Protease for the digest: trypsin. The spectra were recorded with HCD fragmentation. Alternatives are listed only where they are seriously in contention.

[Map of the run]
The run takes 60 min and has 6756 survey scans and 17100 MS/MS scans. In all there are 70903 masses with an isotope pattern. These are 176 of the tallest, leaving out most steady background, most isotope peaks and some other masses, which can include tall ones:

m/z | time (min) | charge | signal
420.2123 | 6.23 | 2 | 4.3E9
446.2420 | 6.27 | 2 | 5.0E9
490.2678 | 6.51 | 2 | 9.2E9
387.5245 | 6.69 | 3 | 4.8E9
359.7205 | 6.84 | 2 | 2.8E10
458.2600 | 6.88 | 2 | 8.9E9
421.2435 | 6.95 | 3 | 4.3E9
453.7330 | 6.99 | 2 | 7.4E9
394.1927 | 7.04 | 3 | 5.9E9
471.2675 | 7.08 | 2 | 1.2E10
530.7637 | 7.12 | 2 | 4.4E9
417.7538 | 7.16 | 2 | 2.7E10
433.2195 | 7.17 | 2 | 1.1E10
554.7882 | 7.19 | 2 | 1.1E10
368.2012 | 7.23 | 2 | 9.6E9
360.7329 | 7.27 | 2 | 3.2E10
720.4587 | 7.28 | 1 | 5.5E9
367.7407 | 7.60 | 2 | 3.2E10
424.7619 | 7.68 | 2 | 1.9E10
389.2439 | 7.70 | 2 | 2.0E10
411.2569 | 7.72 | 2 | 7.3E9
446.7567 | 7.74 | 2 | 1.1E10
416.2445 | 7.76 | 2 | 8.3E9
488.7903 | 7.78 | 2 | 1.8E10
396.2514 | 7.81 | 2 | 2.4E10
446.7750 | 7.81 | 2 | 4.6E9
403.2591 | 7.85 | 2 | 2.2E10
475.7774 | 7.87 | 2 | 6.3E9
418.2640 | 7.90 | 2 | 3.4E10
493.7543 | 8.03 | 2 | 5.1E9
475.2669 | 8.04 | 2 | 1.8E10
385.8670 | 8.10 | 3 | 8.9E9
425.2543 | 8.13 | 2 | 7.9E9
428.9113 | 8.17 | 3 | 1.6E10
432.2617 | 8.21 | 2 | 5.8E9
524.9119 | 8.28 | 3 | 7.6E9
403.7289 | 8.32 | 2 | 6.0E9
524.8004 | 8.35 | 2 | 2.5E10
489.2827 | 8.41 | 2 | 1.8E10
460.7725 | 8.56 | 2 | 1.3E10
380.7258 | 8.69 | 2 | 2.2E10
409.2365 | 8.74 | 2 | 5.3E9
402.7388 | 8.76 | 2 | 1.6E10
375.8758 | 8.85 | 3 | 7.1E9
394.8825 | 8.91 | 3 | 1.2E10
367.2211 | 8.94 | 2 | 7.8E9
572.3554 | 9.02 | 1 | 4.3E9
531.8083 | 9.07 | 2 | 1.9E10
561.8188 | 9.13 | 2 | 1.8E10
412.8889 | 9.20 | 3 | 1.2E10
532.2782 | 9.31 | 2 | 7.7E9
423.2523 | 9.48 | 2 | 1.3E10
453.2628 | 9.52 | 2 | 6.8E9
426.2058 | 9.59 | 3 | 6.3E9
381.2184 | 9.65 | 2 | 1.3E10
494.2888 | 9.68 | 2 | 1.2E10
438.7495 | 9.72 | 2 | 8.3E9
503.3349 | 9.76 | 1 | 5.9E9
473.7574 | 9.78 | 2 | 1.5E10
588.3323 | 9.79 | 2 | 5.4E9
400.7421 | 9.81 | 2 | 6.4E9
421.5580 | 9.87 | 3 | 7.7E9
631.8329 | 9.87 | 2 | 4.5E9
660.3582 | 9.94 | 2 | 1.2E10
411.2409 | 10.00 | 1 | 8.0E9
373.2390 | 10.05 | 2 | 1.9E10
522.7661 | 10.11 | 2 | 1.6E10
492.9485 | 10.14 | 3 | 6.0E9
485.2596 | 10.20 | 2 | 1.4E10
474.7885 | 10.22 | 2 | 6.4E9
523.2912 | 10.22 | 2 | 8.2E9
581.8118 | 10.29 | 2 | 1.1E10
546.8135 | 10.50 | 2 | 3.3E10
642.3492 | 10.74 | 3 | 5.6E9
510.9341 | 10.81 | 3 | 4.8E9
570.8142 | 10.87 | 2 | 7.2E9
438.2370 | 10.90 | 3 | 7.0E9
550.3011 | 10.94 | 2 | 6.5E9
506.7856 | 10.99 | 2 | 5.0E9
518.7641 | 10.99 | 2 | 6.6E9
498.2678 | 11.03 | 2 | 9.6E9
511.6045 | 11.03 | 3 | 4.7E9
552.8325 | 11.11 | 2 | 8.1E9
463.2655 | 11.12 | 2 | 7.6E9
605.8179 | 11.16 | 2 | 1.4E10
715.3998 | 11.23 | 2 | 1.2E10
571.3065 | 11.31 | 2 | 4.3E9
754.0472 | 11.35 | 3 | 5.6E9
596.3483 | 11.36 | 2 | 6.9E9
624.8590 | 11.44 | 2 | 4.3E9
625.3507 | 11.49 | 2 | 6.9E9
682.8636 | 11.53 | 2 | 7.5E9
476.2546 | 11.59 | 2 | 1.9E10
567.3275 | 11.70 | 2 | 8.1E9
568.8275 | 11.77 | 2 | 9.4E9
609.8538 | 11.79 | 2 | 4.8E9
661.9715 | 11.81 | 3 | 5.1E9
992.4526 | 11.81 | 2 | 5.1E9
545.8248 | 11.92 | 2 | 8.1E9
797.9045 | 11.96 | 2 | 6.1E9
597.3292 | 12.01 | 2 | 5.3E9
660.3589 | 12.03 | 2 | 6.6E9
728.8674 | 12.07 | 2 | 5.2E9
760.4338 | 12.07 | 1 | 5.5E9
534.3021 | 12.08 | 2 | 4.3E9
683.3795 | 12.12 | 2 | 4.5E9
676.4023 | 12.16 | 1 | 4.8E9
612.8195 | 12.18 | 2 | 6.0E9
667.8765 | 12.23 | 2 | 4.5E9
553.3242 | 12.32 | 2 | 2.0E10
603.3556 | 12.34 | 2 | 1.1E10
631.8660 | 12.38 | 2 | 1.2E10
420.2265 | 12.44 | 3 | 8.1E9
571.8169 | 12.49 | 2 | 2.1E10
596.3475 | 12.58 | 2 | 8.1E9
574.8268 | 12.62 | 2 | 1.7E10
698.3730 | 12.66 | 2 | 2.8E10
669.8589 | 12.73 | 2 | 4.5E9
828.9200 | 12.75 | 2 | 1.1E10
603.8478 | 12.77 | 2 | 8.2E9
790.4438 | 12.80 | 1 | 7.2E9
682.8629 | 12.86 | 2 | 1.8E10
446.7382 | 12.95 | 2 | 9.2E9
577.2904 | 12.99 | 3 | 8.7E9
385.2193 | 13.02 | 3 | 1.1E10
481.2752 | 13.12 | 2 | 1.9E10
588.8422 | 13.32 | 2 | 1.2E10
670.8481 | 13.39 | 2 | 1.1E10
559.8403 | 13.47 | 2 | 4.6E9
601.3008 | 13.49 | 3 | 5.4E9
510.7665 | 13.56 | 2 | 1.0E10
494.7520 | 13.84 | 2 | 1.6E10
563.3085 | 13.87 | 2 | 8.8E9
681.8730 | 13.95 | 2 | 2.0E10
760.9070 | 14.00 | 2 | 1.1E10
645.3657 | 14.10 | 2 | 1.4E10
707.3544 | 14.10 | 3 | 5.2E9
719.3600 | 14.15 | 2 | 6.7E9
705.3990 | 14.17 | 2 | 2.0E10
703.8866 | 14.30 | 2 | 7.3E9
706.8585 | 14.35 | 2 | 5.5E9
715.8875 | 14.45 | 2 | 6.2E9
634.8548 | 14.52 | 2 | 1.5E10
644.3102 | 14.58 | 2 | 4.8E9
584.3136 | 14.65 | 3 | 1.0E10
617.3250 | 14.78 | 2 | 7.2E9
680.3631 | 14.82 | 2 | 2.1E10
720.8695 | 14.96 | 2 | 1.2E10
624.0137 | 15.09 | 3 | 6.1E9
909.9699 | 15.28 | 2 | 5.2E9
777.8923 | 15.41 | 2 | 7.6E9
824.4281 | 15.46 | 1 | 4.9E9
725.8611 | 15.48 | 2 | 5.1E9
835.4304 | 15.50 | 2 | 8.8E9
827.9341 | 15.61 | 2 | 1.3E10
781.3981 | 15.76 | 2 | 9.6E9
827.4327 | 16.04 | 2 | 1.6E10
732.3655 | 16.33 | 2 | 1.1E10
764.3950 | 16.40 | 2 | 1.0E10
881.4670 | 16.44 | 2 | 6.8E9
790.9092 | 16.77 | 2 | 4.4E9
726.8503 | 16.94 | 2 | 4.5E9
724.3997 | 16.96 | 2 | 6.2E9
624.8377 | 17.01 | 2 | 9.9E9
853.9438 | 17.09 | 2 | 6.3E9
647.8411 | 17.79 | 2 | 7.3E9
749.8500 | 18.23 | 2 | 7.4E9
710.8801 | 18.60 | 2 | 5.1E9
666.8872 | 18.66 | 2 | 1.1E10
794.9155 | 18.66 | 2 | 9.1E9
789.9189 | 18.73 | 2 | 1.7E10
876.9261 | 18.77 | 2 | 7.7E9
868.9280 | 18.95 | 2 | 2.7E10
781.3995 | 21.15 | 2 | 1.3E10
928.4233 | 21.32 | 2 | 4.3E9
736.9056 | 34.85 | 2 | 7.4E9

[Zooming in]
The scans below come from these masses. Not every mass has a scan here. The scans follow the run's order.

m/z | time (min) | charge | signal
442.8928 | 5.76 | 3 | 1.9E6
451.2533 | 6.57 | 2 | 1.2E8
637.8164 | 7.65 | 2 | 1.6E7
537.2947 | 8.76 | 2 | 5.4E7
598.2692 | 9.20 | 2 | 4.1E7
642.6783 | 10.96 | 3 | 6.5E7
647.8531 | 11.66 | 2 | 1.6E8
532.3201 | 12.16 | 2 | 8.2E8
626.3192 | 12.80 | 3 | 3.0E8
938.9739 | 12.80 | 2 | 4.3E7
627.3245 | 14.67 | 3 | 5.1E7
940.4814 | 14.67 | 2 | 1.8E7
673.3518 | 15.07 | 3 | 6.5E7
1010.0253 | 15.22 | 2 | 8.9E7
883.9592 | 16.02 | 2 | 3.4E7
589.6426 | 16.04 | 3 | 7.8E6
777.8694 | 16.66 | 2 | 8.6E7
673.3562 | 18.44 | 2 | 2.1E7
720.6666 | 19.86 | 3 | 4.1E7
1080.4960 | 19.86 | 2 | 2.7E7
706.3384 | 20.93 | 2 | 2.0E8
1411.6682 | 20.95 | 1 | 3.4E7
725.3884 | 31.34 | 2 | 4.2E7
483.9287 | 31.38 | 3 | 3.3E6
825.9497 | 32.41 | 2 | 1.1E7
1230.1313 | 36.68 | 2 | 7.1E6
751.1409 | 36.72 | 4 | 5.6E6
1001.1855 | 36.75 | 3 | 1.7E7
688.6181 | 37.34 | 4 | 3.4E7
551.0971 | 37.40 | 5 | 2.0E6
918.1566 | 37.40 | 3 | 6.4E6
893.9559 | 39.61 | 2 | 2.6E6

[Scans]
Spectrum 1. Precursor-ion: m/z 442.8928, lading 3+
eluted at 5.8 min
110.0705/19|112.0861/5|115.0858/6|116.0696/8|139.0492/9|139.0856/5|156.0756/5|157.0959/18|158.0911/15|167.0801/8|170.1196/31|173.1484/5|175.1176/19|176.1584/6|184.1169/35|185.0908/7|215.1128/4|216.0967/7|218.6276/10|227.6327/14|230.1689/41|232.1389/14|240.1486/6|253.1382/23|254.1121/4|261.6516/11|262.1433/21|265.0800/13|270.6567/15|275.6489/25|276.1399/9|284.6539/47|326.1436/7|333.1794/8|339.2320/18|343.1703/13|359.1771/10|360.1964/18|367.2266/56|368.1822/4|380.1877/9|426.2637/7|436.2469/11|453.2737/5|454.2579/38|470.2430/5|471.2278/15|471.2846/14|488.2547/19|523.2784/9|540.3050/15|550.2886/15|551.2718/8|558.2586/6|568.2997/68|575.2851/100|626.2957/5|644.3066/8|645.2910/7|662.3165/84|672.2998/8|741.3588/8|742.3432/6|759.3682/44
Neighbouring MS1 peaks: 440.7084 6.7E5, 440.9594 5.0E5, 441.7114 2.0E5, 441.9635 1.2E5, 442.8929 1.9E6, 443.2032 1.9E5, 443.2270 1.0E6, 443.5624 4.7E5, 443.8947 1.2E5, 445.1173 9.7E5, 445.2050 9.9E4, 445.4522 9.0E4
Explained peaks: 175.1176 (y1) | 232.1389 (y2) | 360.1964 (y3) | 488.2547 (y4) | 575.2851 (y5) | 662.3165 (y6) | 759.3682 (y7) | 380.1877 (y7^2) | 367.2266 (b1) | 184.1169 (b1^2) | 454.2579 (b2) | 227.6327 (b2^2) | 568.2997 (b3) | 284.6539 (b3^2) | 333.1794 (b4^2) | 158.0911 (y1-NH3) | 215.1128 (y2-NH3) | 343.1703 (y3-NH3) | 470.2430 (y4-H2O) | 471.2278 (y4-NH3) | 558.2586 (y5-NH3) | 644.3066 (y6-H2O) | 645.2910 (y6-NH3) | 741.3588 (y7-H2O) | 742.3432 (y7-NH3) | 436.2469 (b2-H2O) | 218.6276 (b2-H2O^2) | 550.2886 (b3-H2O) | 551.2718 (b3-NH3) | 275.6489 (b3-H2O^2) | 276.1399 (b3-NH3^2) | 368.1822 (b5-NH3^2) | 339.2320 (a1) | 426.2637 (a2) | 540.3050 (a3) | 157.0959 (int. PS-CO) | 167.0801 (int. PS-H2O) | 185.0908 (int. PS) | 216.0967 (int. SQ) | 110.0705 (immonium H) | 112.0861 (immonium R-NH3) | 230.1689 (cleaved tag)
Candidate: [+229.1629]-HSNPSSQQGR
Estimated confidence: 99%

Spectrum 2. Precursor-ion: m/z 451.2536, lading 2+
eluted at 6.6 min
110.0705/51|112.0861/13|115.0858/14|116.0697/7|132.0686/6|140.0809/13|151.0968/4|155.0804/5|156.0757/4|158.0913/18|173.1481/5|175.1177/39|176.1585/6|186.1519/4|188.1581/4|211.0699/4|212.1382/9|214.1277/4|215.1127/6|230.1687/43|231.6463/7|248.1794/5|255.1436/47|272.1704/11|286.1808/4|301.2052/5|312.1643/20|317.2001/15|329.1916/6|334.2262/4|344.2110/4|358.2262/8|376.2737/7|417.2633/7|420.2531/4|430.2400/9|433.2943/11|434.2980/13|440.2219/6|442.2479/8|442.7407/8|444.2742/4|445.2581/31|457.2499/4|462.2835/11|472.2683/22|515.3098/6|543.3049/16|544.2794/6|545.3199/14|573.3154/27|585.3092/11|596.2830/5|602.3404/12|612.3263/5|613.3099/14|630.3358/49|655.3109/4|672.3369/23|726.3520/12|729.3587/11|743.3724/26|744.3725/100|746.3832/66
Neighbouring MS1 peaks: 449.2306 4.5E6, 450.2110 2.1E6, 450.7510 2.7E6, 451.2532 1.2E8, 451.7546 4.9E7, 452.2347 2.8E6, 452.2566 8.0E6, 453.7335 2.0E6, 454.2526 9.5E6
Explained peaks: 175.1177 (y1) | 272.1704 (y2) | 329.1916 (y3) | 457.2499 (y4) | 544.2794 (y5) | 301.2052 (b1) | 358.2262 (b2) | 445.2581 (b3) | 573.3154 (b4) | 630.3358 (b5) | 158.0913 (y1-NH3) | 255.1436 (y2-NH3) | 312.1643 (y3-NH3) | 440.2219 (y4-NH3) | 612.3263 (b5-H2O) | 613.3099 (b5-NH3) | 417.2633 (a3) | 545.3199 (a4) | 602.3404 (a5) | 442.2479 (precursor-H2O^2) | 442.7407 (precursor-NH3^2) | 112.0861 (immonium R-NH3) | 230.1687 (cleaved tag)
Candidate: [+229.1629]-AGSQGPR
Estimated confidence: 98%

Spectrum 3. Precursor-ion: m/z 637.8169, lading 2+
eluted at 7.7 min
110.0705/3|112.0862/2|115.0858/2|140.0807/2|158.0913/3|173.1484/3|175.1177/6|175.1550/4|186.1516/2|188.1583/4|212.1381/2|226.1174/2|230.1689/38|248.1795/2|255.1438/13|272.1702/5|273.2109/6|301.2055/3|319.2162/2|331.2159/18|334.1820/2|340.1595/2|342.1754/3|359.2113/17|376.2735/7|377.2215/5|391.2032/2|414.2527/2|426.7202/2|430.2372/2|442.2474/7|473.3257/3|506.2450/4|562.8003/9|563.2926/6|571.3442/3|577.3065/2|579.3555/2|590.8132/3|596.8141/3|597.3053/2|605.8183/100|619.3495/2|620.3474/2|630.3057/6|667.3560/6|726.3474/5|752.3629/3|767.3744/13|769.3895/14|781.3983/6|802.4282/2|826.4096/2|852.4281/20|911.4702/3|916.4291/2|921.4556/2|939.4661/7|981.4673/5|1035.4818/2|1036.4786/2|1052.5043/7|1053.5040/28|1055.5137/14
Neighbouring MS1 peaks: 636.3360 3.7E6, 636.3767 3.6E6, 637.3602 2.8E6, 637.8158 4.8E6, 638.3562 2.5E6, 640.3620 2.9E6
Explained peaks: 175.1177 (y1) | 272.1702 (y2) | 430.2372 (y4) | 769.3895 (y7) | 359.2113 (b1) | 506.2450 (b2) | 916.4291 (b6) | 158.0913 (y1-NH3) | 255.1438 (y2-NH3) | 342.1754 (y3-NH3) | 752.3629 (y7-NH3) | 852.4281 (y8-CH4SO) | 442.2474 (b2-CH4SO) | 667.3560 (b4-CH4SO) | 781.3983 (b5-CH4SO) | 939.4661 (b7-CH4SO) | 331.2159 (a1) | 605.8183 (precursor-CH4SO^2) | 112.0862 (immonium R-NH3) | 230.1689 (cleaved tag)
Candidate: [+229.1629]-EM[+15.9949]PQNASPR
Estimated confidence: 99%

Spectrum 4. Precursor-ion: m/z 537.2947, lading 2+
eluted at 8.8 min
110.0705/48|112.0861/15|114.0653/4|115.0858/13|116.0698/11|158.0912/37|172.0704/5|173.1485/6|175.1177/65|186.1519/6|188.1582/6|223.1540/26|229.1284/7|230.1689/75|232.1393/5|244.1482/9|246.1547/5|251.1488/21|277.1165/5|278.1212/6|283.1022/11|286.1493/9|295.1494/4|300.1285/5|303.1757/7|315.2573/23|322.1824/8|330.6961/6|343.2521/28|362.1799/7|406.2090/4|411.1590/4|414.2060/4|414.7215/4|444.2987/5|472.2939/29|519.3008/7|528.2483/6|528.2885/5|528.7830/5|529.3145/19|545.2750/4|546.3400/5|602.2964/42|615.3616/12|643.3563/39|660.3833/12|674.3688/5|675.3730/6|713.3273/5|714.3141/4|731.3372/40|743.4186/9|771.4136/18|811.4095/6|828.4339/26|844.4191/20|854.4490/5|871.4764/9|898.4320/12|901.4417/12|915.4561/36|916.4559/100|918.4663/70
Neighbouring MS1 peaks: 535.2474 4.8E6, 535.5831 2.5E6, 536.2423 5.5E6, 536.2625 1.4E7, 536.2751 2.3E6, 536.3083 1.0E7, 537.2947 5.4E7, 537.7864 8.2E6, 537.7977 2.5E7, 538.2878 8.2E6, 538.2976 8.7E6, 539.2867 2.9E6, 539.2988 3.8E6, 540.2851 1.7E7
Explained peaks: 175.1177 (y1) | 246.1547 (y2) | 303.1757 (y3) | 545.2750 (y5) | 602.2964 (y6) | 731.3372 (y7) | 343.2521 (b1) | 472.2939 (b2) | 529.3145 (b3) | 643.3563 (b4) | 771.4136 (b5) | 828.4339 (b6) | 158.0912 (y1-NH3) | 229.1284 (y2-NH3) | 286.1493 (y3-NH3) | 414.2060 (y4-NH3) | 528.2483 (y5-NH3) | 713.3273 (y7-H2O) | 714.3141 (y7-NH3) | 811.4095 (b6-NH3) | 315.2573 (a1) | 444.2987 (a2) | 615.3616 (a4) | 743.4186 (a5) | 528.2885 (precursor-H2O^2) | 528.7830 (precursor-NH3^2) | 172.0704 (int. GN) | 300.1285 (int. GNQ) | 112.0861 (immonium R-NH3) | 230.1689 (cleaved tag)
Candidate: [+229.1629]-IEGNQGAR
Estimated confidence: 99%

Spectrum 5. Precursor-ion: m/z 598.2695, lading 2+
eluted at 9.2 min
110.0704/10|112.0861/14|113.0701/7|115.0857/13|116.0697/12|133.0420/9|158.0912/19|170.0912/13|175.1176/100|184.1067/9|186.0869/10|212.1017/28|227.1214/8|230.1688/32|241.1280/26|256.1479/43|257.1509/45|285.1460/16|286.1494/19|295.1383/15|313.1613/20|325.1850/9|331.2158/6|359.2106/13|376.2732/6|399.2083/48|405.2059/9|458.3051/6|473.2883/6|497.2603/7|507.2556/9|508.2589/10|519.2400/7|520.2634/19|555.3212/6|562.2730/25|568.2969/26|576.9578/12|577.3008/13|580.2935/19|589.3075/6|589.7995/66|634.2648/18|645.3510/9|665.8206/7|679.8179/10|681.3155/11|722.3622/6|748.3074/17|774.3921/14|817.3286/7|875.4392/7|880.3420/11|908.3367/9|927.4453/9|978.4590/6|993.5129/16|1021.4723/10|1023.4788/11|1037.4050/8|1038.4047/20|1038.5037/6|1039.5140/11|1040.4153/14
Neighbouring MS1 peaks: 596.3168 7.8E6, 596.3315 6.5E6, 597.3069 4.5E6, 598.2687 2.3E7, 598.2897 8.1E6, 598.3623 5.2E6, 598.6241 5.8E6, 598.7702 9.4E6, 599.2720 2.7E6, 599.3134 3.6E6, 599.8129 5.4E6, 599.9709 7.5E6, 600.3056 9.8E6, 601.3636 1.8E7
Explained peaks: 175.1176 (y1) | 562.2730 (y4) | 519.2400 (b2) | 634.2648 (b3) | 748.3074 (b4) | 908.3367 (b5) | 158.0912 (y1-NH3) | 880.3420 (a5) | 112.0861 (immonium R-NH3) | 133.0420 (immonium C(cam)) | 230.1688 (cleaved tag)
Candidate: [+229.1629]-C[+57.0215]EDNC[+57.0215]IR
Estimated confidence: 98%

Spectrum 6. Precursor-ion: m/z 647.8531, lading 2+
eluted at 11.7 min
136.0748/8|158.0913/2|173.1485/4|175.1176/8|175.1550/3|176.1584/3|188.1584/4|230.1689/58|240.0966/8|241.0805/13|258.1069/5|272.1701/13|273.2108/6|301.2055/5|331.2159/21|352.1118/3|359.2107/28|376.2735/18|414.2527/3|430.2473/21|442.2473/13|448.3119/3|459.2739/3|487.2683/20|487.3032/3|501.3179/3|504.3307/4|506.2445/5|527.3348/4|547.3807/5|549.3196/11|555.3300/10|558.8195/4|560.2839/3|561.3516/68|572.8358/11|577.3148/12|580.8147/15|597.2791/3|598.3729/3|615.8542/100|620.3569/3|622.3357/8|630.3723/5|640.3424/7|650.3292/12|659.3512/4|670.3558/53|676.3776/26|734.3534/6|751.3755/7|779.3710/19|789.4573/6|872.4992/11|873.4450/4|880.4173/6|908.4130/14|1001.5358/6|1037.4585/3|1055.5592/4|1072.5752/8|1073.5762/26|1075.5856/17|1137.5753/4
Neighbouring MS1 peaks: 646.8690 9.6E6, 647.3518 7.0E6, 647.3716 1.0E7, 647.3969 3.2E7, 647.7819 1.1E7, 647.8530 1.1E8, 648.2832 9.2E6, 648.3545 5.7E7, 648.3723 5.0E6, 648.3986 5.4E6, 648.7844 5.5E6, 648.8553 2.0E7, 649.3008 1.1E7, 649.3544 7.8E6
Explained peaks: 376.2735 (y1) | 504.3307 (y2) | 561.3516 (y3) | 676.3776 (y4) | 789.4573 (y5) | 506.2445 (b2) | 734.3534 (b4) | 487.3032 (y2-NH3) | 659.3512 (y4-NH3) | 442.2473 (b2-CH4SO) | 555.3300 (b3-CH4SO) | 670.3558 (b4-CH4SO) | 615.8542 (precursor-CH4SO^2) | 230.1689 (cleaved tag)
Candidate: [+229.1629]-M[+15.9949]ELDGQK[+229.1629]
Estimated confidence: 50%
Close rivals: [+229.1629]-M[+15.9949]EIDGQK[+229.1629] - 50%
The I/L forms fit the peaks equally well.

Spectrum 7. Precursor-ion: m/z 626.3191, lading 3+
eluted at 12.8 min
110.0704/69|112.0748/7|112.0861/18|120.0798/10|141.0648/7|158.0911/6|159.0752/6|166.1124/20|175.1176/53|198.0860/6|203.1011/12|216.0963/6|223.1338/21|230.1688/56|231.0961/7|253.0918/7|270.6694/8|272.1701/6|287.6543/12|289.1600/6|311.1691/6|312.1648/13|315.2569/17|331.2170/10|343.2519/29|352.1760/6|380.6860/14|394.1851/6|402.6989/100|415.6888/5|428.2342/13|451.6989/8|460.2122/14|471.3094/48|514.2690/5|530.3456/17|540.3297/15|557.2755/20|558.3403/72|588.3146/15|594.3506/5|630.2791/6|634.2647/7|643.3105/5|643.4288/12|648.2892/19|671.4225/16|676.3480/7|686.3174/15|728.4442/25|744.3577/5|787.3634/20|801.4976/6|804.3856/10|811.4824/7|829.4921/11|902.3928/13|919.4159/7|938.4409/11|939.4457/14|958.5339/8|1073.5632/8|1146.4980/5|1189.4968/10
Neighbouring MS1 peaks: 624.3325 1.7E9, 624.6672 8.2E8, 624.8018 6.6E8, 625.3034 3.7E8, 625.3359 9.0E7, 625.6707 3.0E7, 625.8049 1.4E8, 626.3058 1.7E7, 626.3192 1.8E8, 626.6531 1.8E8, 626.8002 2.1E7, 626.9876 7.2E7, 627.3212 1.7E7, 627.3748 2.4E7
Explained peaks: 175.1176 (y1) | 331.2170 (y2) | 166.1124 (y2^2) | 223.1338 (y3^2) | 287.6543 (y4^2) | 352.1760 (y5^2) | 804.3856 (y6) | 402.6989 (y6^2) | 919.4159 (y7) | 460.2122 (y7^2) | 343.2519 (b1) | 471.3094 (b2) | 558.3403 (b3) | 671.4225 (b4) | 728.4442 (b5) | 829.4921 (b6) | 958.5339 (b7) | 1073.5632 (b8) | 158.0911 (y1-NH3) | 428.2342 (y3-NH3) | 557.2755 (y4-NH3) | 686.3174 (y5-NH3) | 787.3634 (y6-NH3) | 394.1851 (y6-NH3^2) | 902.3928 (y7-NH3) | 451.6989 (y7-NH3^2) | 1189.4968 (y10-NH3) | 540.3297 (b3-H2O) | 811.4824 (b6-H2O) | 315.2569 (a1) | 530.3456 (a3) | 643.4288 (a4) | 801.4976 (a6) | 141.0648 (int. GT-H2O) | 159.0752 (int. GT) | 198.0860 (int. QS-H2O) | 203.1011 (int. TE-CO) | 216.0963 (int. QS) | 231.0961 (int. TE) | 112.0861 (immonium R-NH3) | 230.1688 (cleaved tag)
Candidate: [+229.1629]-LQSIGTEN[+0.9840]TEENRR
Estimated confidence: 99%

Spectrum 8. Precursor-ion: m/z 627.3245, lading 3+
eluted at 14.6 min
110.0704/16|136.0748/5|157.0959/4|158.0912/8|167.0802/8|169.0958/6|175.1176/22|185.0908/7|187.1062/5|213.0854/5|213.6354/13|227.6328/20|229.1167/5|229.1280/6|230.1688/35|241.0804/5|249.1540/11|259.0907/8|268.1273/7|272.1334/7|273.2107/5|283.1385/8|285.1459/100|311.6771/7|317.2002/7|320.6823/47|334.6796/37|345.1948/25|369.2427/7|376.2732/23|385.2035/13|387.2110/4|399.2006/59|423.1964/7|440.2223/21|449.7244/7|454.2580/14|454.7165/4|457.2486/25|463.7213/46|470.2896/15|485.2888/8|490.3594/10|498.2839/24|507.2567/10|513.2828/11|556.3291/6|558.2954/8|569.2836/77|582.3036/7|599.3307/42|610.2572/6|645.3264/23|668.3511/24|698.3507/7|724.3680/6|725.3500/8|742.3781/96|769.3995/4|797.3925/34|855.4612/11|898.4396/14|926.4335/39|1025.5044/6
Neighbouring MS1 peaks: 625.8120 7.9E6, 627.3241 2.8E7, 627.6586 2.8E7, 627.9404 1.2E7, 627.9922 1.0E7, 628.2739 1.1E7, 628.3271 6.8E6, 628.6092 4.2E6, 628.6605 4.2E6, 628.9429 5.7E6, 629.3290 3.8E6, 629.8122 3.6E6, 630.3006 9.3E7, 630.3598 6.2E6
Explained peaks: 175.1176 (y1) | 457.2486 (y4) | 229.1280 (y4^2) | 558.2954 (y5) | 645.3264 (y6) | 742.3781 (y7) | 855.4612 (y8) | 317.2002 (b1) | 454.2580 (b2) | 227.6328 (b2^2) | 569.2836 (b3) | 285.1459 (b3^2) | 668.3511 (b4) | 334.6796 (b4^2) | 797.3925 (b5) | 399.2006 (b5^2) | 926.4335 (b6) | 463.7213 (b6^2) | 1025.5044 (b7) | 158.0912 (y1-NH3) | 272.1334 (y2-NH3) | 440.2223 (y4-NH3) | 724.3680 (y7-H2O) | 725.3500 (y7-NH3) | 454.7165 (b6-H2O^2) | 769.3995 (a5) | 898.4396 (a6) | 157.0959 (int. PS-CO) | 167.0802 (int. PS-H2O) | 169.0958 (int. PA) | 185.0908 (int. PS) | 229.1167 (int. VE) | 241.0804 (int. EE-H2O) | 259.0907 (int. EE) | 283.1385 (int. PAN) | 110.0704 (immonium H) | 230.1688 (cleaved tag)
Candidate: [+229.1629]-SHDVEEVLPSTPANR
Estimated confidence: 99%

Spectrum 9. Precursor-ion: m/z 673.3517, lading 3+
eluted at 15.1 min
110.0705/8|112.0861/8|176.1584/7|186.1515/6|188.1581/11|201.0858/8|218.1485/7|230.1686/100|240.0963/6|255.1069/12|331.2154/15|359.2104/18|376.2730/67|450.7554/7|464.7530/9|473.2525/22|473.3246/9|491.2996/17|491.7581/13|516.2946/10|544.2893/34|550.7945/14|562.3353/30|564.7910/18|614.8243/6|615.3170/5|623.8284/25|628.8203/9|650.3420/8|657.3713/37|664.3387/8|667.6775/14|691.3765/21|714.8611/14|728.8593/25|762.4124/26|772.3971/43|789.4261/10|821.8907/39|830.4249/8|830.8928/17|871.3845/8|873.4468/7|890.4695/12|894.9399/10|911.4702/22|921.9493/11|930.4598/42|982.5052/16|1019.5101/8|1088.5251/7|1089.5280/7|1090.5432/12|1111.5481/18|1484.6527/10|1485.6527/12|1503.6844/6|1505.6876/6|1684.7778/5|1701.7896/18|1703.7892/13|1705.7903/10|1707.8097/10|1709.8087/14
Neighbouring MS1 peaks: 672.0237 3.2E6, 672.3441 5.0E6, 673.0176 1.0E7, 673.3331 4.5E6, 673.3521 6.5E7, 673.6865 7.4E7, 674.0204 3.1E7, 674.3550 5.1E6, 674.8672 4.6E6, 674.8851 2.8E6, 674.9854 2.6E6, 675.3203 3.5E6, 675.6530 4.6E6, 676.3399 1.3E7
Explained peaks: 376.2730 (y1) | 491.2996 (y2) | 562.3353 (y3) | 691.3765 (y4) | 762.4124 (y5) | 890.4695 (y6) | 1019.5101 (y7) | 1090.5432 (y8) | 623.8284 (y9^2) | 830.4249 (y13^2) | 359.2104 (b1) | 473.2525 (b2) | 544.2893 (b3) | 657.3713 (b4) | 772.3971 (b5) | 464.7530 (b6^2) | 564.7910 (b8^2) | 628.8203 (b9^2) | 664.3387 (b10^2) | 728.8593 (b11^2) | 821.8907 (b13^2) | 873.4468 (y6-NH3) | 614.8243 (y9-H2O^2) | 615.3170 (y9-NH3^2) | 911.4702 (b6-NH3) | 982.5052 (b7-NH3) | 491.7581 (b7-NH3^2) | 1111.5481 (b8-NH3) | 331.2154 (a1) | 516.2946 (a3) | 667.6775 (precursor-NH3^3) | 201.0858 (int. AE) | 112.0861 (immonium R-NH3) | 230.1686 (cleaved tag)
Candidate: [+229.1629]-ENAIDRAEQAEADK[+229.1629]
Estimated confidence: 50%
Close rivals: [+229.1629]-ENALDRAEQAEADK[+229.1629] - 50%
The I/L forms fit the peaks equally well.

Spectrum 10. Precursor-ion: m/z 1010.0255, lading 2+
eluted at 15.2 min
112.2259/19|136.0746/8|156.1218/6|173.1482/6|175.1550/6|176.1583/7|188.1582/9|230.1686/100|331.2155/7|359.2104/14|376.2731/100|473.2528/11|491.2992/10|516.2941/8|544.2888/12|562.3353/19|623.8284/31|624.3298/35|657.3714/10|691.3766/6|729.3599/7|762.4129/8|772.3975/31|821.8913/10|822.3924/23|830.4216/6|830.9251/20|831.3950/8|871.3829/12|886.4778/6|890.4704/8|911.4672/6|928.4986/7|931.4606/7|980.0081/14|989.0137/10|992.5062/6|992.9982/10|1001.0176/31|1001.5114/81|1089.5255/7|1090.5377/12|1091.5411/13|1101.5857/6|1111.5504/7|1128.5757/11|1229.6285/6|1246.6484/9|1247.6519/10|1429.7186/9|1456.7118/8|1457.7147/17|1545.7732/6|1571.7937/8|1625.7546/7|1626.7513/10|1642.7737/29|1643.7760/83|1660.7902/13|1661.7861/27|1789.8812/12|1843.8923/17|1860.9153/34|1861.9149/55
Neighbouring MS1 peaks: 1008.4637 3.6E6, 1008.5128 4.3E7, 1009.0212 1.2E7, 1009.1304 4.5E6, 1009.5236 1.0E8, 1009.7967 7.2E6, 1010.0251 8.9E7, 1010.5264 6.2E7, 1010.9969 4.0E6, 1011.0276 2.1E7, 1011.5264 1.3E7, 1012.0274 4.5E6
Explained peaks: 376.2731 (y1) | 491.2992 (y2) | 562.3353 (y3) | 691.3766 (y4) | 762.4129 (y5) | 890.4704 (y6) | 1246.6484 (y9) | 623.8284 (y9^2) | 830.4216 (y13^2) | 359.2104 (b1) | 473.2528 (b2) | 544.2888 (b3) | 657.3714 (b4) | 772.3975 (b5) | 928.4986 (b6) | 1128.5757 (b8) | 1456.7118 (b11) | 1642.7737 (b13) | 821.8913 (b13^2) | 1001.5114 (y7-H2O) | 1229.6285 (y9-NH3) | 911.4672 (b6-NH3) | 1111.5504 (b8-NH3) | 1625.7546 (b13-NH3) | 331.2155 (a1) | 516.2941 (a3) | 1001.0176 (precursor-NH3^2) | 230.1686 (cleaved tag) | 624.3298 (y9^2 isotope) | 822.3924 (b13^2 isotope) | 830.9251 (y13^2 isotope) | 1247.6519 (y9 isotope) | 1457.7147 (b11 isotope) | 1626.7513 (b13-NH3 isotope) | 1643.7760 (b13 isotope)
Candidate: [+229.1629]-ENAIDRAEQAEADK[+229.1629] isolated at M+1
Estimated confidence: 50%
Close rivals: [+229.1629]-ENALDRAEQAEADK[+229.1629] isolated at M+1 - 50%
The I/L forms fit the peaks equally well.

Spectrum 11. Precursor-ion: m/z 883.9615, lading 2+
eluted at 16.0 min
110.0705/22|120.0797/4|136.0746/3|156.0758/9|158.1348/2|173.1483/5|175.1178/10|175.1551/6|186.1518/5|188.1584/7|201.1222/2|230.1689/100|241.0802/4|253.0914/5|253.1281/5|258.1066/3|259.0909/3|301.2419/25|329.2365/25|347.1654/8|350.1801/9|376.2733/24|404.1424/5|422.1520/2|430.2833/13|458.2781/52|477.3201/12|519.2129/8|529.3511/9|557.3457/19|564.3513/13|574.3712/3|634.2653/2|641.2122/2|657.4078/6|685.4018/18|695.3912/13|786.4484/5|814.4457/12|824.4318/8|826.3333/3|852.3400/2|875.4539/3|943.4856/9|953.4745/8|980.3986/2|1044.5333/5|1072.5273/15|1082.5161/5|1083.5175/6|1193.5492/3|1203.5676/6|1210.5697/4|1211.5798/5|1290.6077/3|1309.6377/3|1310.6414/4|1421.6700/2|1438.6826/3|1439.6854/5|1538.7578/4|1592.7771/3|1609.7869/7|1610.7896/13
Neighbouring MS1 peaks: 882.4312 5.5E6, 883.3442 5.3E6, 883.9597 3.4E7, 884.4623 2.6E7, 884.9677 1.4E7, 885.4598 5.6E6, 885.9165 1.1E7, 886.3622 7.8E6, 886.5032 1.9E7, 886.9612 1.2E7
Explained peaks: 376.2733 (y1) | 477.3201 (y2) | 564.3513 (y3) | 695.3912 (y4) | 824.4318 (y5) | 953.4745 (y6) | 1082.5161 (y7) | 1210.5697 (y8) | 1309.6377 (y9) | 1438.6826 (y10) | 329.2365 (b1) | 458.2781 (b2) | 557.3457 (b3) | 685.4018 (b4) | 814.4457 (b5) | 943.4856 (b6) | 1072.5273 (b7) | 1203.5676 (b8) | 1290.6077 (b9) | 1193.5492 (y8-NH3) | 301.2419 (a1) | 430.2833 (a2) | 529.3511 (a3) | 657.4078 (a4) | 786.4484 (a5) | 1044.5333 (a7) | 875.4539 (precursor-NH3^2) | 241.0802 (int. EE-H2O) | 258.1066 (int. QE) | 259.0909 (int. EE) | 230.1689 (cleaved tag) | 1083.5175 (y7 isotope) | 1211.5798 (y8 isotope) | 1310.6414 (y9 isotope) | 1439.6854 (y10 isotope)
Candidate: [+229.1629]-VEVQEEEMSTK[+229.1629]
Estimated confidence: 99%

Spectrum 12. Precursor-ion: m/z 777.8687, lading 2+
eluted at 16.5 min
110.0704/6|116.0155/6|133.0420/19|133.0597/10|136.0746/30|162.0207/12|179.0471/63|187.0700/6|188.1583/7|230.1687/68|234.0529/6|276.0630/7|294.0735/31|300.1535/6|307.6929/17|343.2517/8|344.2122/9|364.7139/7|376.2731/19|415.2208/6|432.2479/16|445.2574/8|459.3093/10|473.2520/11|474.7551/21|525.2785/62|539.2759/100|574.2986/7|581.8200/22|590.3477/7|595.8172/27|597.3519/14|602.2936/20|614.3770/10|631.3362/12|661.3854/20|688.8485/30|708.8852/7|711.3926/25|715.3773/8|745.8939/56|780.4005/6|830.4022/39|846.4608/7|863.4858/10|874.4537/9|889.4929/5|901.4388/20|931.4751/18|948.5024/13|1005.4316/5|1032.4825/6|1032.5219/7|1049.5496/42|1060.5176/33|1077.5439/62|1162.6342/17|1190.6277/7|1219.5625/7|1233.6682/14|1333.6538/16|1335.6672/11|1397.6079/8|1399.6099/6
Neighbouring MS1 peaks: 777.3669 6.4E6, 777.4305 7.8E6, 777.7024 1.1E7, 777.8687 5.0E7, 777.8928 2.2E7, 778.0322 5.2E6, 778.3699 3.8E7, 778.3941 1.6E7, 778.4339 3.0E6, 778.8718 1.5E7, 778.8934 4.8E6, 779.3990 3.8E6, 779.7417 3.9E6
Explained peaks: 179.0471 (y1) | 294.0735 (y2) | 343.2517 (b1) | 614.3770 (b3) | 948.5024 (b6) | 474.7551 (b6^2) | 1077.5439 (b7) | 539.2759 (b7^2) | 1190.6277 (b8) | 595.8172 (b8^2) | 631.3362 (b9^2) | 688.8485 (b10^2) | 276.0630 (y2-H2O) | 597.3519 (b3-NH3) | 711.3926 (b4-NH3) | 874.4537 (b5-NH3) | 931.4751 (b6-NH3) | 1060.5176 (b7-NH3) | 1049.5496 (a7) | 1162.6342 (a8) | 187.0700 (int. GE) | 300.1535 (int. GEL) | 133.0420 (immonium C(cam)) | 136.0746 (immonium Y) | 230.1687 (cleaved tag)
Candidate: [+229.1629]-LRDNYGELADC[+57.0215]
Estimated confidence: 99%

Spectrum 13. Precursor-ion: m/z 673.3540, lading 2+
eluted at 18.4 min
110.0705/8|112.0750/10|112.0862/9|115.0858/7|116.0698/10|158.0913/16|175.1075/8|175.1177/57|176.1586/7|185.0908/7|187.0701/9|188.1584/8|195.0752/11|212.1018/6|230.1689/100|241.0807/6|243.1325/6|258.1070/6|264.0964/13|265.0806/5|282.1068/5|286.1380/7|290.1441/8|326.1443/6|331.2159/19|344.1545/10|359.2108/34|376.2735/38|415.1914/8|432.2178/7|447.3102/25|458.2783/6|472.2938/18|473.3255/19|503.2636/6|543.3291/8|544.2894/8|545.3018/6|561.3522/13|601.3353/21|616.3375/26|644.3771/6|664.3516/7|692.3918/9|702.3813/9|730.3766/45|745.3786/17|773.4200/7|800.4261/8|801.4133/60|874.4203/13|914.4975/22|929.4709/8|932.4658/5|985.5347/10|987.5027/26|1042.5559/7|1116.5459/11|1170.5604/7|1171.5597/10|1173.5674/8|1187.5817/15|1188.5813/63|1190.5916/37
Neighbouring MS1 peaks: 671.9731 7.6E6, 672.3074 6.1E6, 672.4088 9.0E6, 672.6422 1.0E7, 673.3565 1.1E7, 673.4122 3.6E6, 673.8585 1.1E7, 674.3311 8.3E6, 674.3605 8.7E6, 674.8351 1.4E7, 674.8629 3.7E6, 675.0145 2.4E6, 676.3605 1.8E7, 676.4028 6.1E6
Explained peaks: 175.1177 (y1) | 432.2178 (y4) | 545.3018 (y5) | 616.3375 (y6) | 745.3786 (y7) | 874.4203 (y8) | 987.5027 (y9) | 359.2108 (b1) | 472.2938 (b2) | 601.3353 (b3) | 730.3766 (b4) | 801.4133 (b5) | 914.4975 (b6) | 985.5347 (b7) | 1042.5559 (b8) | 158.0913 (y1-NH3) | 344.1545 (y3-NH3) | 415.1914 (y4-NH3) | 331.2159 (a1) | 702.3813 (a4) | 773.4200 (a5) | 664.3516 (precursor-H2O^2) | 187.0701 (int. GE) | 243.1325 (int. LE) | 258.1070 (int. AGE) | 112.0862 (immonium R-NH3) | 230.1689 (cleaved tag)
Candidate: [+229.1629]-ELEEALAGER
Estimated confidence: 99%

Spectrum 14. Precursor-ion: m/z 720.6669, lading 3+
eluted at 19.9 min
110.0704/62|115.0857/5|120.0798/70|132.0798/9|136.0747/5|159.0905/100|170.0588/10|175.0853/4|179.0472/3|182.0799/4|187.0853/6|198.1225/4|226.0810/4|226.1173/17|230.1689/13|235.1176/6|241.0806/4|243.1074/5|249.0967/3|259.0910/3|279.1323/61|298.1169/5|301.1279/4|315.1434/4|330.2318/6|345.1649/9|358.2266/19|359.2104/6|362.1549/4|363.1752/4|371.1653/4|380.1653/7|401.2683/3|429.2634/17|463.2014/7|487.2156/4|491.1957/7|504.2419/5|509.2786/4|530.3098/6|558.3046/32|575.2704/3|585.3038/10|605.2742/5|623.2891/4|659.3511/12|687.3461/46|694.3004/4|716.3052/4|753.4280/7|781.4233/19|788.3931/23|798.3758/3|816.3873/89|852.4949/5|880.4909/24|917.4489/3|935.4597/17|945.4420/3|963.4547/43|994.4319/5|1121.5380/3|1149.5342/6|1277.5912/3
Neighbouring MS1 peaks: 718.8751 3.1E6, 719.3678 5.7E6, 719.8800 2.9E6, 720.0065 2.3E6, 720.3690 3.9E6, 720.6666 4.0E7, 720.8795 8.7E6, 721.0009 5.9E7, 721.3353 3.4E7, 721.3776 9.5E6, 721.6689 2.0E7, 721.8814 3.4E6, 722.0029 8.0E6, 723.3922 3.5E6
Explained peaks: 182.0799 (y1) | 279.1323 (y2) | 504.2419 (y4) | 358.2266 (b1) | 429.2634 (b2) | 558.3046 (b3) | 687.3461 (b4) | 816.3873 (b5) | 963.4547 (b6) | 1149.5342 (b7) | 1277.5912 (b8) | 487.2156 (y4-NH3) | 994.4319 (y8-NH3) | 798.3758 (b5-H2O) | 945.4420 (b6-H2O) | 330.2318 (a1) | 401.2683 (a2) | 530.3098 (a3) | 659.3511 (a4) | 788.3931 (a5) | 935.4597 (a6) | 1121.5380 (a7) | 198.1225 (int. PQ-CO) | 226.1173 (int. PQ) | 235.1176 (int. HP) | 241.0806 (int. EE-H2O) | 243.1074 (int. QN) | 259.0910 (int. EE) | 315.1434 (int. WQ) | 363.1752 (int. QHP) | 371.1653 (int. QNQ) | 380.1653 (int. NQH) | 110.0704 (immonium H) | 120.0798 (immonium F) | 136.0747 (immonium Y) | 159.0905 (immonium W) | 230.1689 (cleaved tag)
Candidate: [+229.1629]-QAEEEFWQNQHPQPY
Estimated confidence: 99%

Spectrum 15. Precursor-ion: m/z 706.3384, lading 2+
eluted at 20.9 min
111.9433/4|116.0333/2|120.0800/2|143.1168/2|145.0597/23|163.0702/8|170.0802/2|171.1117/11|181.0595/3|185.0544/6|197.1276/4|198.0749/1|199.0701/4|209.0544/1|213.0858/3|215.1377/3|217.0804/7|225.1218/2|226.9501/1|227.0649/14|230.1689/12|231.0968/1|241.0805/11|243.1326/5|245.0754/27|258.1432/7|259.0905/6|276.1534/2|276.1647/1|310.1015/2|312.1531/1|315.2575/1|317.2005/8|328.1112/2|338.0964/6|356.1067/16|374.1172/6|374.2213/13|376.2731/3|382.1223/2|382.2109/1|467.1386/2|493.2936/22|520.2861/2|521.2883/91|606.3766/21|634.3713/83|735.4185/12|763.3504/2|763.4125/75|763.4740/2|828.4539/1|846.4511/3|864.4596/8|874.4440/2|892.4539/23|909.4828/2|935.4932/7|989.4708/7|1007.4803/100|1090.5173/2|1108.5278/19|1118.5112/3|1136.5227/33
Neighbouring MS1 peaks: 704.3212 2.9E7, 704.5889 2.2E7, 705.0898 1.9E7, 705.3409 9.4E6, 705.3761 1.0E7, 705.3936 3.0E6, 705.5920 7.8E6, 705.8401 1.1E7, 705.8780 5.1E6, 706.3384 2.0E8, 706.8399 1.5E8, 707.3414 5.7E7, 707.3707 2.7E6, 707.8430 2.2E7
Explained peaks: 163.0702 (y2) | 276.1534 (y3) | 317.2005 (b1) | 374.2213 (b2) | 521.2883 (b3) | 634.3713 (b4) | 763.4125 (b5) | 892.4539 (b6) | 1007.4803 (b7) | 1136.5227 (b8) | 145.0597 (y2-H2O) | 258.1432 (y3-H2O) | 874.4440 (b6-H2O) | 989.4708 (b7-H2O) | 1118.5112 (b8-H2O) | 493.2936 (a3) | 606.3766 (a4) | 735.4185 (a5) | 864.4596 (a6) | 1108.5278 (a8) | 143.1168 (int. LG-CO) | 171.1117 (int. LG) | 215.1377 (int. IE-CO) | 217.0804 (int. ED-CO) | 225.1218 (int. IE-H2O) | 227.0649 (int. ED-H2O) | 231.0968 (int. EE-CO) | 241.0805 (int. EE-H2O) | 243.1326 (int. IE) | 245.0754 (int. ED) | 259.0905 (int. EE) | 356.1067 (int. EED-H2O) | 374.1172 (int. EED) | 120.0800 (immonium F) | 230.1689 (cleaved tag)
Candidate: [+229.1629]-SGFIEEDELGS
Estimated confidence: 99%

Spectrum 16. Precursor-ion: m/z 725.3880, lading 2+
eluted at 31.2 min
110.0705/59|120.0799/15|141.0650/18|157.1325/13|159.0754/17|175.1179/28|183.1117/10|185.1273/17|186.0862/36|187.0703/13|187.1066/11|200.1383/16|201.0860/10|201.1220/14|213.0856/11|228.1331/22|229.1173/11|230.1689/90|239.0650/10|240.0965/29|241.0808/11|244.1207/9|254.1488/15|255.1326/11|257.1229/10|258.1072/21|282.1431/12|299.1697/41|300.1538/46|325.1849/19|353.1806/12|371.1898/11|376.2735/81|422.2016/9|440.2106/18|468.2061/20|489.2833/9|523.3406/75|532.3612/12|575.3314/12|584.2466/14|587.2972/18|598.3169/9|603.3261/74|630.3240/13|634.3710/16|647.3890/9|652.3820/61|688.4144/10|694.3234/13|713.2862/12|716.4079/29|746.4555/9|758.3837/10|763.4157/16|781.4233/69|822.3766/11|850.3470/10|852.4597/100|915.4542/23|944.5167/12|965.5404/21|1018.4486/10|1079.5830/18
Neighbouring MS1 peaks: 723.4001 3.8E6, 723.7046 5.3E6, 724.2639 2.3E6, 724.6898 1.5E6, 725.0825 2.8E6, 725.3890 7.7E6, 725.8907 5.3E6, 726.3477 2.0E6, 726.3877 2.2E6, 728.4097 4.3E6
Explained peaks: 376.2735 (y1) | 523.3406 (y2) | 652.3820 (y3) | 781.4233 (y4) | 852.4597 (y5) | 965.5404 (y6) | 1079.5830 (y7) | 187.0703 (b2) | 300.1538 (b3) | 371.1898 (b4) | 598.3169 (b6) | 634.3710 (y3-H2O) | 763.4157 (y4-H2O) | 282.1431 (b3-H2O) | 353.1806 (b4-H2O) | 468.2061 (b5-NH3) | 159.0754 (a2) | 157.1325 (int. IA-CO) | 185.1273 (int. IA) | 186.0862 (int. AN) | 200.1383 (int. NL-CO) | 201.0860 (int. AE) | 201.1220 (int. DI-CO) | 228.1331 (int. NL) | 229.1173 (int. DI) | 299.1697 (int. IAN) | 120.0799 (immonium F) | 230.1689 (cleaved tag)
Candidate: ADIANLAEEFK[+229.1629]
Estimated confidence: 99%

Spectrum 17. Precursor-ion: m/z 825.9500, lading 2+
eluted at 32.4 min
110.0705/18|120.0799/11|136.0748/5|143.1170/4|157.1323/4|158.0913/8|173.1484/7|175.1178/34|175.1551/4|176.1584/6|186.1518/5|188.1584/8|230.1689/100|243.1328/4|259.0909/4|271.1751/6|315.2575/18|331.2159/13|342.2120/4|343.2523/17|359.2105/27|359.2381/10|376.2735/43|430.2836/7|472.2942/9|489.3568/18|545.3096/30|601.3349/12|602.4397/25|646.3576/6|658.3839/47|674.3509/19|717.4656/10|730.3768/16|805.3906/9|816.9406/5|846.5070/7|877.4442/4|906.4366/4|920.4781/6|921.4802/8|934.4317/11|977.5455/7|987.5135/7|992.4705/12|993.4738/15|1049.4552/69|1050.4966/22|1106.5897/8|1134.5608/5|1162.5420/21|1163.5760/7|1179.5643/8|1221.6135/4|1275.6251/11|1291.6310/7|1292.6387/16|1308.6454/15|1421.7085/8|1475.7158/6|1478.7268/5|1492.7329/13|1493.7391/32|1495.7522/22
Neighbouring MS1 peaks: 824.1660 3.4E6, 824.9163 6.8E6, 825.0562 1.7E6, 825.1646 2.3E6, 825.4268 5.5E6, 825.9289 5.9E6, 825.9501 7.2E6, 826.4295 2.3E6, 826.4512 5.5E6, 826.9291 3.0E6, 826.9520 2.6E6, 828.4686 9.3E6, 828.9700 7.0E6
Explained peaks: 376.2735 (y1) | 489.3568 (y2) | 602.4397 (y3) | 717.4656 (y4) | 846.5070 (y5) | 977.5455 (y6) | 1106.5897 (y7) | 1221.6135 (y8) | 1308.6454 (y9) | 343.2523 (b1) | 430.2836 (b2) | 545.3096 (b3) | 674.3509 (b4) | 805.3906 (b5) | 934.4317 (b6) | 1049.4552 (b7) | 1162.5420 (b8) | 1275.6251 (b9) | 1291.6310 (y9-NH3) | 315.2575 (a1) | 646.3576 (a4) | 906.4366 (a6) | 816.9406 (precursor-H2O^2) | 230.1689 (cleaved tag)
Candidate: [+229.1629]-ISDEMEDIIK[+229.1629]
Estimated confidence: 99%

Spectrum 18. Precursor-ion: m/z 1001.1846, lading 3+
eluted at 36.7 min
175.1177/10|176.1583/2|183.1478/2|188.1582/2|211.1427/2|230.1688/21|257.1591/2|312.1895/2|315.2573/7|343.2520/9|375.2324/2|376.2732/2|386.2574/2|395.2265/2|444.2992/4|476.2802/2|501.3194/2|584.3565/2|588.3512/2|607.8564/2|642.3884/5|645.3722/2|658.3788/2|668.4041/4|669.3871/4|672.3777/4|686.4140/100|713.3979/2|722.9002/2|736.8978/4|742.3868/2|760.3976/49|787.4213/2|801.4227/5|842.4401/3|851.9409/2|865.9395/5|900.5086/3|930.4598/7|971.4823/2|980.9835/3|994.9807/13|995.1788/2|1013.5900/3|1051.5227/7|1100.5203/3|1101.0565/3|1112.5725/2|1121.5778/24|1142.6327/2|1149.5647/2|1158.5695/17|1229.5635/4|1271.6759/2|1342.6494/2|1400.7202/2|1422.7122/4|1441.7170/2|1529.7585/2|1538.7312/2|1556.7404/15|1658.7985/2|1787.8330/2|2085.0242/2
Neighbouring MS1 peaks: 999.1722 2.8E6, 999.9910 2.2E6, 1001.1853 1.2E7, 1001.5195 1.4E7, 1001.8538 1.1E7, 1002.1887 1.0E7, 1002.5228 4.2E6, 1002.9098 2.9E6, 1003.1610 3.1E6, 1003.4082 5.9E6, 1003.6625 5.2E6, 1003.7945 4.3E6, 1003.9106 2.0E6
Explained peaks: 175.1177 (y1) | 375.2324 (y3) | 476.2802 (y4) | 686.4140 (y6) | 900.5086 (y8) | 1013.5900 (y9) | 1142.6327 (y10) | 1271.6759 (y11) | 1400.7202 (y12) | 1529.7585 (y13) | 1658.7985 (y14) | 1787.8330 (y15) | 1121.5778 (y17^2) | 343.2520 (b1) | 444.2992 (b2) | 501.3194 (b3) | 588.3512 (b4) | 645.3722 (b5) | 760.3976 (b6) | 607.8564 (b8^2) | 672.3777 (b9^2) | 736.8978 (b10^2) | 801.4227 (b11^2) | 865.9395 (b12^2) | 930.4598 (b13^2) | 994.9807 (b14^2) | 1051.5227 (b15^2) | 1101.0565 (b16^2) | 1158.5695 (b17^2) | 257.1591 (y2-NH3) | 668.4041 (y6-H2O) | 669.3871 (y6-NH3) | 1112.5725 (y17-H2O^2) | 742.3868 (b6-H2O) | 2085.0242 (b15-NH3) | 1149.5647 (b17-H2O^2) | 315.2573 (a1) | 995.1788 (precursor-H2O^3) | 183.1478 (int. PL-CO) | 211.1427 (int. PL) | 312.1895 (int. PLT) | 584.3565 (int. PK[+229.1629]E) | 713.3979 (int. PK[+229.1629]EE) | 842.4401 (int. PK[+229.1629]EEE) | 971.4823 (int. PK[+229.1629]EEEE) | 230.1688 (cleaved tag)
Candidate: [+229.1629]-LTGSGDPK[+229.1629]EEEEEELVDPLTTVR
Estimated confidence: 99%

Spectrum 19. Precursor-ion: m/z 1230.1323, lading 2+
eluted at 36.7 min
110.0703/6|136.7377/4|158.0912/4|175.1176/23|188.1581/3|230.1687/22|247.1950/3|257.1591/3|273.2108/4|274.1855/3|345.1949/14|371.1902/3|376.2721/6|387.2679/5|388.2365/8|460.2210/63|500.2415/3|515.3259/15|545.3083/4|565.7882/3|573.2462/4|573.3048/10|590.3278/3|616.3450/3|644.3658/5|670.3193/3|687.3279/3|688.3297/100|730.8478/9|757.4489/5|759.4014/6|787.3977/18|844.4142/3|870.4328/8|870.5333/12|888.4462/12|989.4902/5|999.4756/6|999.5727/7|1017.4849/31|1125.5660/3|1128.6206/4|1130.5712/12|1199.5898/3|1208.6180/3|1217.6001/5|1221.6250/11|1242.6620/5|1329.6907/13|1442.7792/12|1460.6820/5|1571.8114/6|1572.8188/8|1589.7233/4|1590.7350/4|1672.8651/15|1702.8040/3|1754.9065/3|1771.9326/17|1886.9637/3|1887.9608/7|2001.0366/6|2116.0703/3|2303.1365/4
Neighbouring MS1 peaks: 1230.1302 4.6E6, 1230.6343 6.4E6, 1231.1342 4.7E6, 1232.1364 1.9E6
Explained peaks: 175.1176 (y1) | 274.1855 (y2) | 387.2679 (y3) | 515.3259 (y4) | 644.3658 (y5) | 757.4489 (y6) | 870.5333 (y7) | 999.5727 (y8) | 1128.6206 (y9) | 1242.6620 (y10) | 1329.6907 (y11) | 1442.7792 (y12) | 1571.8114 (y13) | 1672.8651 (y14) | 1771.9326 (y15) | 1886.9637 (y16) | 345.1949 (b1) | 460.2210 (b2) | 573.3048 (b3) | 688.3297 (b4) | 787.3977 (b5) | 888.4462 (b6) | 1017.4849 (b7) | 1130.5712 (b8) | 1217.6001 (b9) | 1460.6820 (b11) | 1589.7233 (b12) | 1702.8040 (b13) | 158.0912 (y1-NH3) | 257.1591 (y2-NH3) | 1754.9065 (y15-NH3) | 670.3193 (b4-H2O) | 870.4328 (b6-H2O) | 999.4756 (b7-H2O) | 1199.5898 (b9-H2O) | 545.3083 (a3) | 759.4014 (a5) | 989.4902 (a7) | 1221.6250 (precursor-NH3^2) | 371.1902 (int. LEQ) | 230.1687 (cleaved tag) | 1572.8188 (y13 isotope) | 1590.7350 (b12 isotope) | 1887.9608 (y16 isotope)
Candidate: [+229.1629]-DDLDVTELSNEELLEQLVR
Estimated confidence: 99%

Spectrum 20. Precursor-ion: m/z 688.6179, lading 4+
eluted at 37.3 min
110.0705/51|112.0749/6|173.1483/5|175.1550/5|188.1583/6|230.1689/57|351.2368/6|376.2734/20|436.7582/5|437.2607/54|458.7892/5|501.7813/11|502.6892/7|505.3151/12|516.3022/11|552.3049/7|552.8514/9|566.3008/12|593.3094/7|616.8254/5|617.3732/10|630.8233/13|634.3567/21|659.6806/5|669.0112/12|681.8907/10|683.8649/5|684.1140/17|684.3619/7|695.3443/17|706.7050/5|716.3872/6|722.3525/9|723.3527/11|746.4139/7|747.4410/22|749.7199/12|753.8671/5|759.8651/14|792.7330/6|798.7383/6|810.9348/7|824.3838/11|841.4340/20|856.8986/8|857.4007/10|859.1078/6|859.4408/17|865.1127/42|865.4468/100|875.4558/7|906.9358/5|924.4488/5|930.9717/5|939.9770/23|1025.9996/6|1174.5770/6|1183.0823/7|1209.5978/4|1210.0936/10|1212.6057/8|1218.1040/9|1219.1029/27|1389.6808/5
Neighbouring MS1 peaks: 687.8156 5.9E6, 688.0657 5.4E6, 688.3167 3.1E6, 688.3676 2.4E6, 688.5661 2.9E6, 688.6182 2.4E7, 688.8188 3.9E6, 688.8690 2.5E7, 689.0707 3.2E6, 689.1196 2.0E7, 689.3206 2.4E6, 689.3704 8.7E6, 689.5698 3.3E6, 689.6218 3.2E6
Explained peaks: 376.2734 (y1) | 505.3151 (y2) | 634.3567 (y3) | 747.4410 (y4) | 552.8514 (y5^2) | 617.3732 (y6^2) | 681.8907 (y7^2) | 746.4139 (y8^2) | 810.9348 (y9^2) | 875.4558 (y10^2) | 939.9770 (y11^2) | 1025.9996 (y13^2) | 351.2368 (b2^2) | 437.2607 (b4^2) | 501.7813 (b5^2) | 566.3008 (b6^2) | 630.8233 (b7^2) | 1389.6808 (b8) | 695.3443 (b8^2) | 759.8651 (b9^2) | 824.3838 (b10^2) | 669.0112 (b11^3) | 706.7050 (b12^3) | 749.7199 (b13^3) | 792.7330 (b14^3) | 930.9717 (y11-H2O^2) | 684.1140 (precursor-H2O^4) | 684.3619 (precursor-NH3^4) | 230.1689 (cleaved tag)
Candidate: [+229.1629]-NK[+229.1629]GDEEEEEEK[+229.1629]LEEK[+229.1629]
Estimated confidence: 99%

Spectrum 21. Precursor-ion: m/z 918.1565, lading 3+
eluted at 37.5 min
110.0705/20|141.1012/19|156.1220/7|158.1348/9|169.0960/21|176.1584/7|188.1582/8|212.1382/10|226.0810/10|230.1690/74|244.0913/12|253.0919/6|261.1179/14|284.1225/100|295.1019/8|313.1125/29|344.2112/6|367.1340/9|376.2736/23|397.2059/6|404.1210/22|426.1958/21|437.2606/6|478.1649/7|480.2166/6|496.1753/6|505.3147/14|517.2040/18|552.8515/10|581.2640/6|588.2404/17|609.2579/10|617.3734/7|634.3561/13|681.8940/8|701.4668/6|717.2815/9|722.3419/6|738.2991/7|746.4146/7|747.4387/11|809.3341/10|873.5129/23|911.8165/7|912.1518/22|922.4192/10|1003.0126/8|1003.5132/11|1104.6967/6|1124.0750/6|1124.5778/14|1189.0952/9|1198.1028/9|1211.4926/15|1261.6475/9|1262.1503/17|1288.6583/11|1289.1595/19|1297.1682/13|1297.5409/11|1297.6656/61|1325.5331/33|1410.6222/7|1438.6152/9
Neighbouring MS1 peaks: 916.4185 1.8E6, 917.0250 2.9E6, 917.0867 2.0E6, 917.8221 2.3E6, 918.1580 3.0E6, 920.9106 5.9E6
Explained peaks: 376.2736 (y1) | 505.3147 (y2) | 634.3561 (y3) | 747.4387 (y4) | 1104.6967 (y5) | 552.8515 (y5^2) | 617.3734 (y6^2) | 681.8940 (y7^2) | 746.4146 (y8^2) | 344.2112 (b1) | 701.4668 (b2) | 873.5129 (b4) | 437.2606 (b4^2) | 1003.0126 (b11^2) | 1124.0750 (b13^2) | 911.8165 (precursor-H2O^3) | 912.1518 (precursor-NH3^3) | 230.1690 (cleaved tag) | 1003.5132 (b11^2 isotope) | 1124.5778 (b13^2 isotope)
Candidate: [+229.1629]-NK[+229.1629]GDEEEEEEK[+229.1629]LEEK[+229.1629] isolated at M+1
Estimated confidence: 99%

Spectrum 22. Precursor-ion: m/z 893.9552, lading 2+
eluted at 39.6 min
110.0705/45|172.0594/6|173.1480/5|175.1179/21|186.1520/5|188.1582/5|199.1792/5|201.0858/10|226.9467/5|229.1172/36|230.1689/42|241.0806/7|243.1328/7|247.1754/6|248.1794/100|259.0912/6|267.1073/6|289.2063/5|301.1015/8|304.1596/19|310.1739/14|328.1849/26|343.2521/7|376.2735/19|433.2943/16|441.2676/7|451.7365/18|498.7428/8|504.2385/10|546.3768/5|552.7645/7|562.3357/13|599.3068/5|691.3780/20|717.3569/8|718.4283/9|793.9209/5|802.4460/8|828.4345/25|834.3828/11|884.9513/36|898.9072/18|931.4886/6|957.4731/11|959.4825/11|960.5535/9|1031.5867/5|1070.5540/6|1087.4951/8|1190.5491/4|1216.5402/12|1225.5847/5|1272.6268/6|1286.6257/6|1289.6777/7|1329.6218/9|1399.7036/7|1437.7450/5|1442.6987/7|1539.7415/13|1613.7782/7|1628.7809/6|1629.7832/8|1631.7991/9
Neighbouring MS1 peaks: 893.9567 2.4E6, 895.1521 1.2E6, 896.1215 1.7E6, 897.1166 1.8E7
Explained peaks: 376.2735 (y1) | 433.2943 (y2) | 562.3357 (y3) | 691.3780 (y4) | 828.4345 (y5) | 957.4731 (y6) | 1070.5540 (y7) | 717.3569 (b5) | 959.4825 (b7) | 1225.5847 (b9) | 931.4886 (a7) | 884.9513 (precursor-H2O^2) | 110.0705 (immonium H) | 230.1689 (cleaved tag)
Candidate: [+229.1629]-EAEASLEHEEGK[+229.1629]
Estimated confidence: 99%

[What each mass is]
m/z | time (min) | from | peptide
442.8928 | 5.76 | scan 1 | [+229.1629]-HSNPSSQQGR
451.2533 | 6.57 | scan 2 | [+229.1629]-AGSQGPR
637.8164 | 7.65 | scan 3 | [+229.1629]-EM[+15.9949]PQNASPR
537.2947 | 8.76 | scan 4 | [+229.1629]-IEGNQGAR
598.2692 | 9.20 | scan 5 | [+229.1629]-C[+57.0215]EDNC[+57.0215]IR
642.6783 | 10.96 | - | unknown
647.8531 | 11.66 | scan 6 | [+229.1629]-M[+15.9949]ELDGQK[+229.1629] (I or L uncertain)
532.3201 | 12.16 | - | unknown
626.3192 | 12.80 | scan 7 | [+229.1629]-LQSIGTEN[+0.9840]TEENRR
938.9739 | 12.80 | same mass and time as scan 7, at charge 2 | [+229.1629]-LQSIGTEN[+0.9840]TEENRR
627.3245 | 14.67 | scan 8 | [+229.1629]-SHDVEEVLPSTPANR
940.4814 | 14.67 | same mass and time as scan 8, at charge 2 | [+229.1629]-SHDVEEVLPSTPANR
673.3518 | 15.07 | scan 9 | [+229.1629]-ENAIDRAEQAEADK[+229.1629] (I or L uncertain)
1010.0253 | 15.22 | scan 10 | [+229.1629]-ENAIDRAEQAEADK[+229.1629] isolated at M+1 (I or L uncertain)
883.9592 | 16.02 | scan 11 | [+229.1629]-VEVQEEEMSTK[+229.1629]
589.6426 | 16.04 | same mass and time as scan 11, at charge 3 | [+229.1629]-VEVQEEEMSTK[+229.1629]
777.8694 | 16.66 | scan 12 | [+229.1629]-LRDNYGELADC[+57.0215]
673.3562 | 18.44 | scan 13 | [+229.1629]-ELEEALAGER
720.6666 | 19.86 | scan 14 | [+229.1629]-QAEEEFWQNQHPQPY
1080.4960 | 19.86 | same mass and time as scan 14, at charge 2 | [+229.1629]-QAEEEFWQNQHPQPY
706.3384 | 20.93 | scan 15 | [+229.1629]-SGFIEEDELGS
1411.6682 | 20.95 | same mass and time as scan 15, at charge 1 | [+229.1629]-SGFIEEDELGS
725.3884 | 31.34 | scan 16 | ADIANLAEEFK[+229.1629]
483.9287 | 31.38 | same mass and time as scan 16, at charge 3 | ADIANLAEEFK[+229.1629]
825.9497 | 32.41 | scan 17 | [+229.1629]-ISDEMEDIIK[+229.1629]
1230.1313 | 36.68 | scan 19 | [+229.1629]-DDLDVTELSNEELLEQLVR
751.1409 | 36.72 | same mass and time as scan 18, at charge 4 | [+229.1629]-LTGSGDPK[+229.1629]EEEEEELVDPLTTVR
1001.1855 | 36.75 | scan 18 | [+229.1629]-LTGSGDPK[+229.1629]EEEEEELVDPLTTVR
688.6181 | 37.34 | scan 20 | [+229.1629]-NK[+229.1629]GDEEEEEEK[+229.1629]LEEK[+229.1629]
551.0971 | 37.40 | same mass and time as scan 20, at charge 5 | [+229.1629]-NK[+229.1629]GDEEEEEEK[+229.1629]LEEK[+229.1629]
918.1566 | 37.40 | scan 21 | [+229.1629]-NK[+229.1629]GDEEEEEEK[+229.1629]LEEK[+229.1629] isolated at M+1
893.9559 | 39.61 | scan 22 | [+229.1629]-EAEASLEHEEGK[+229.1629]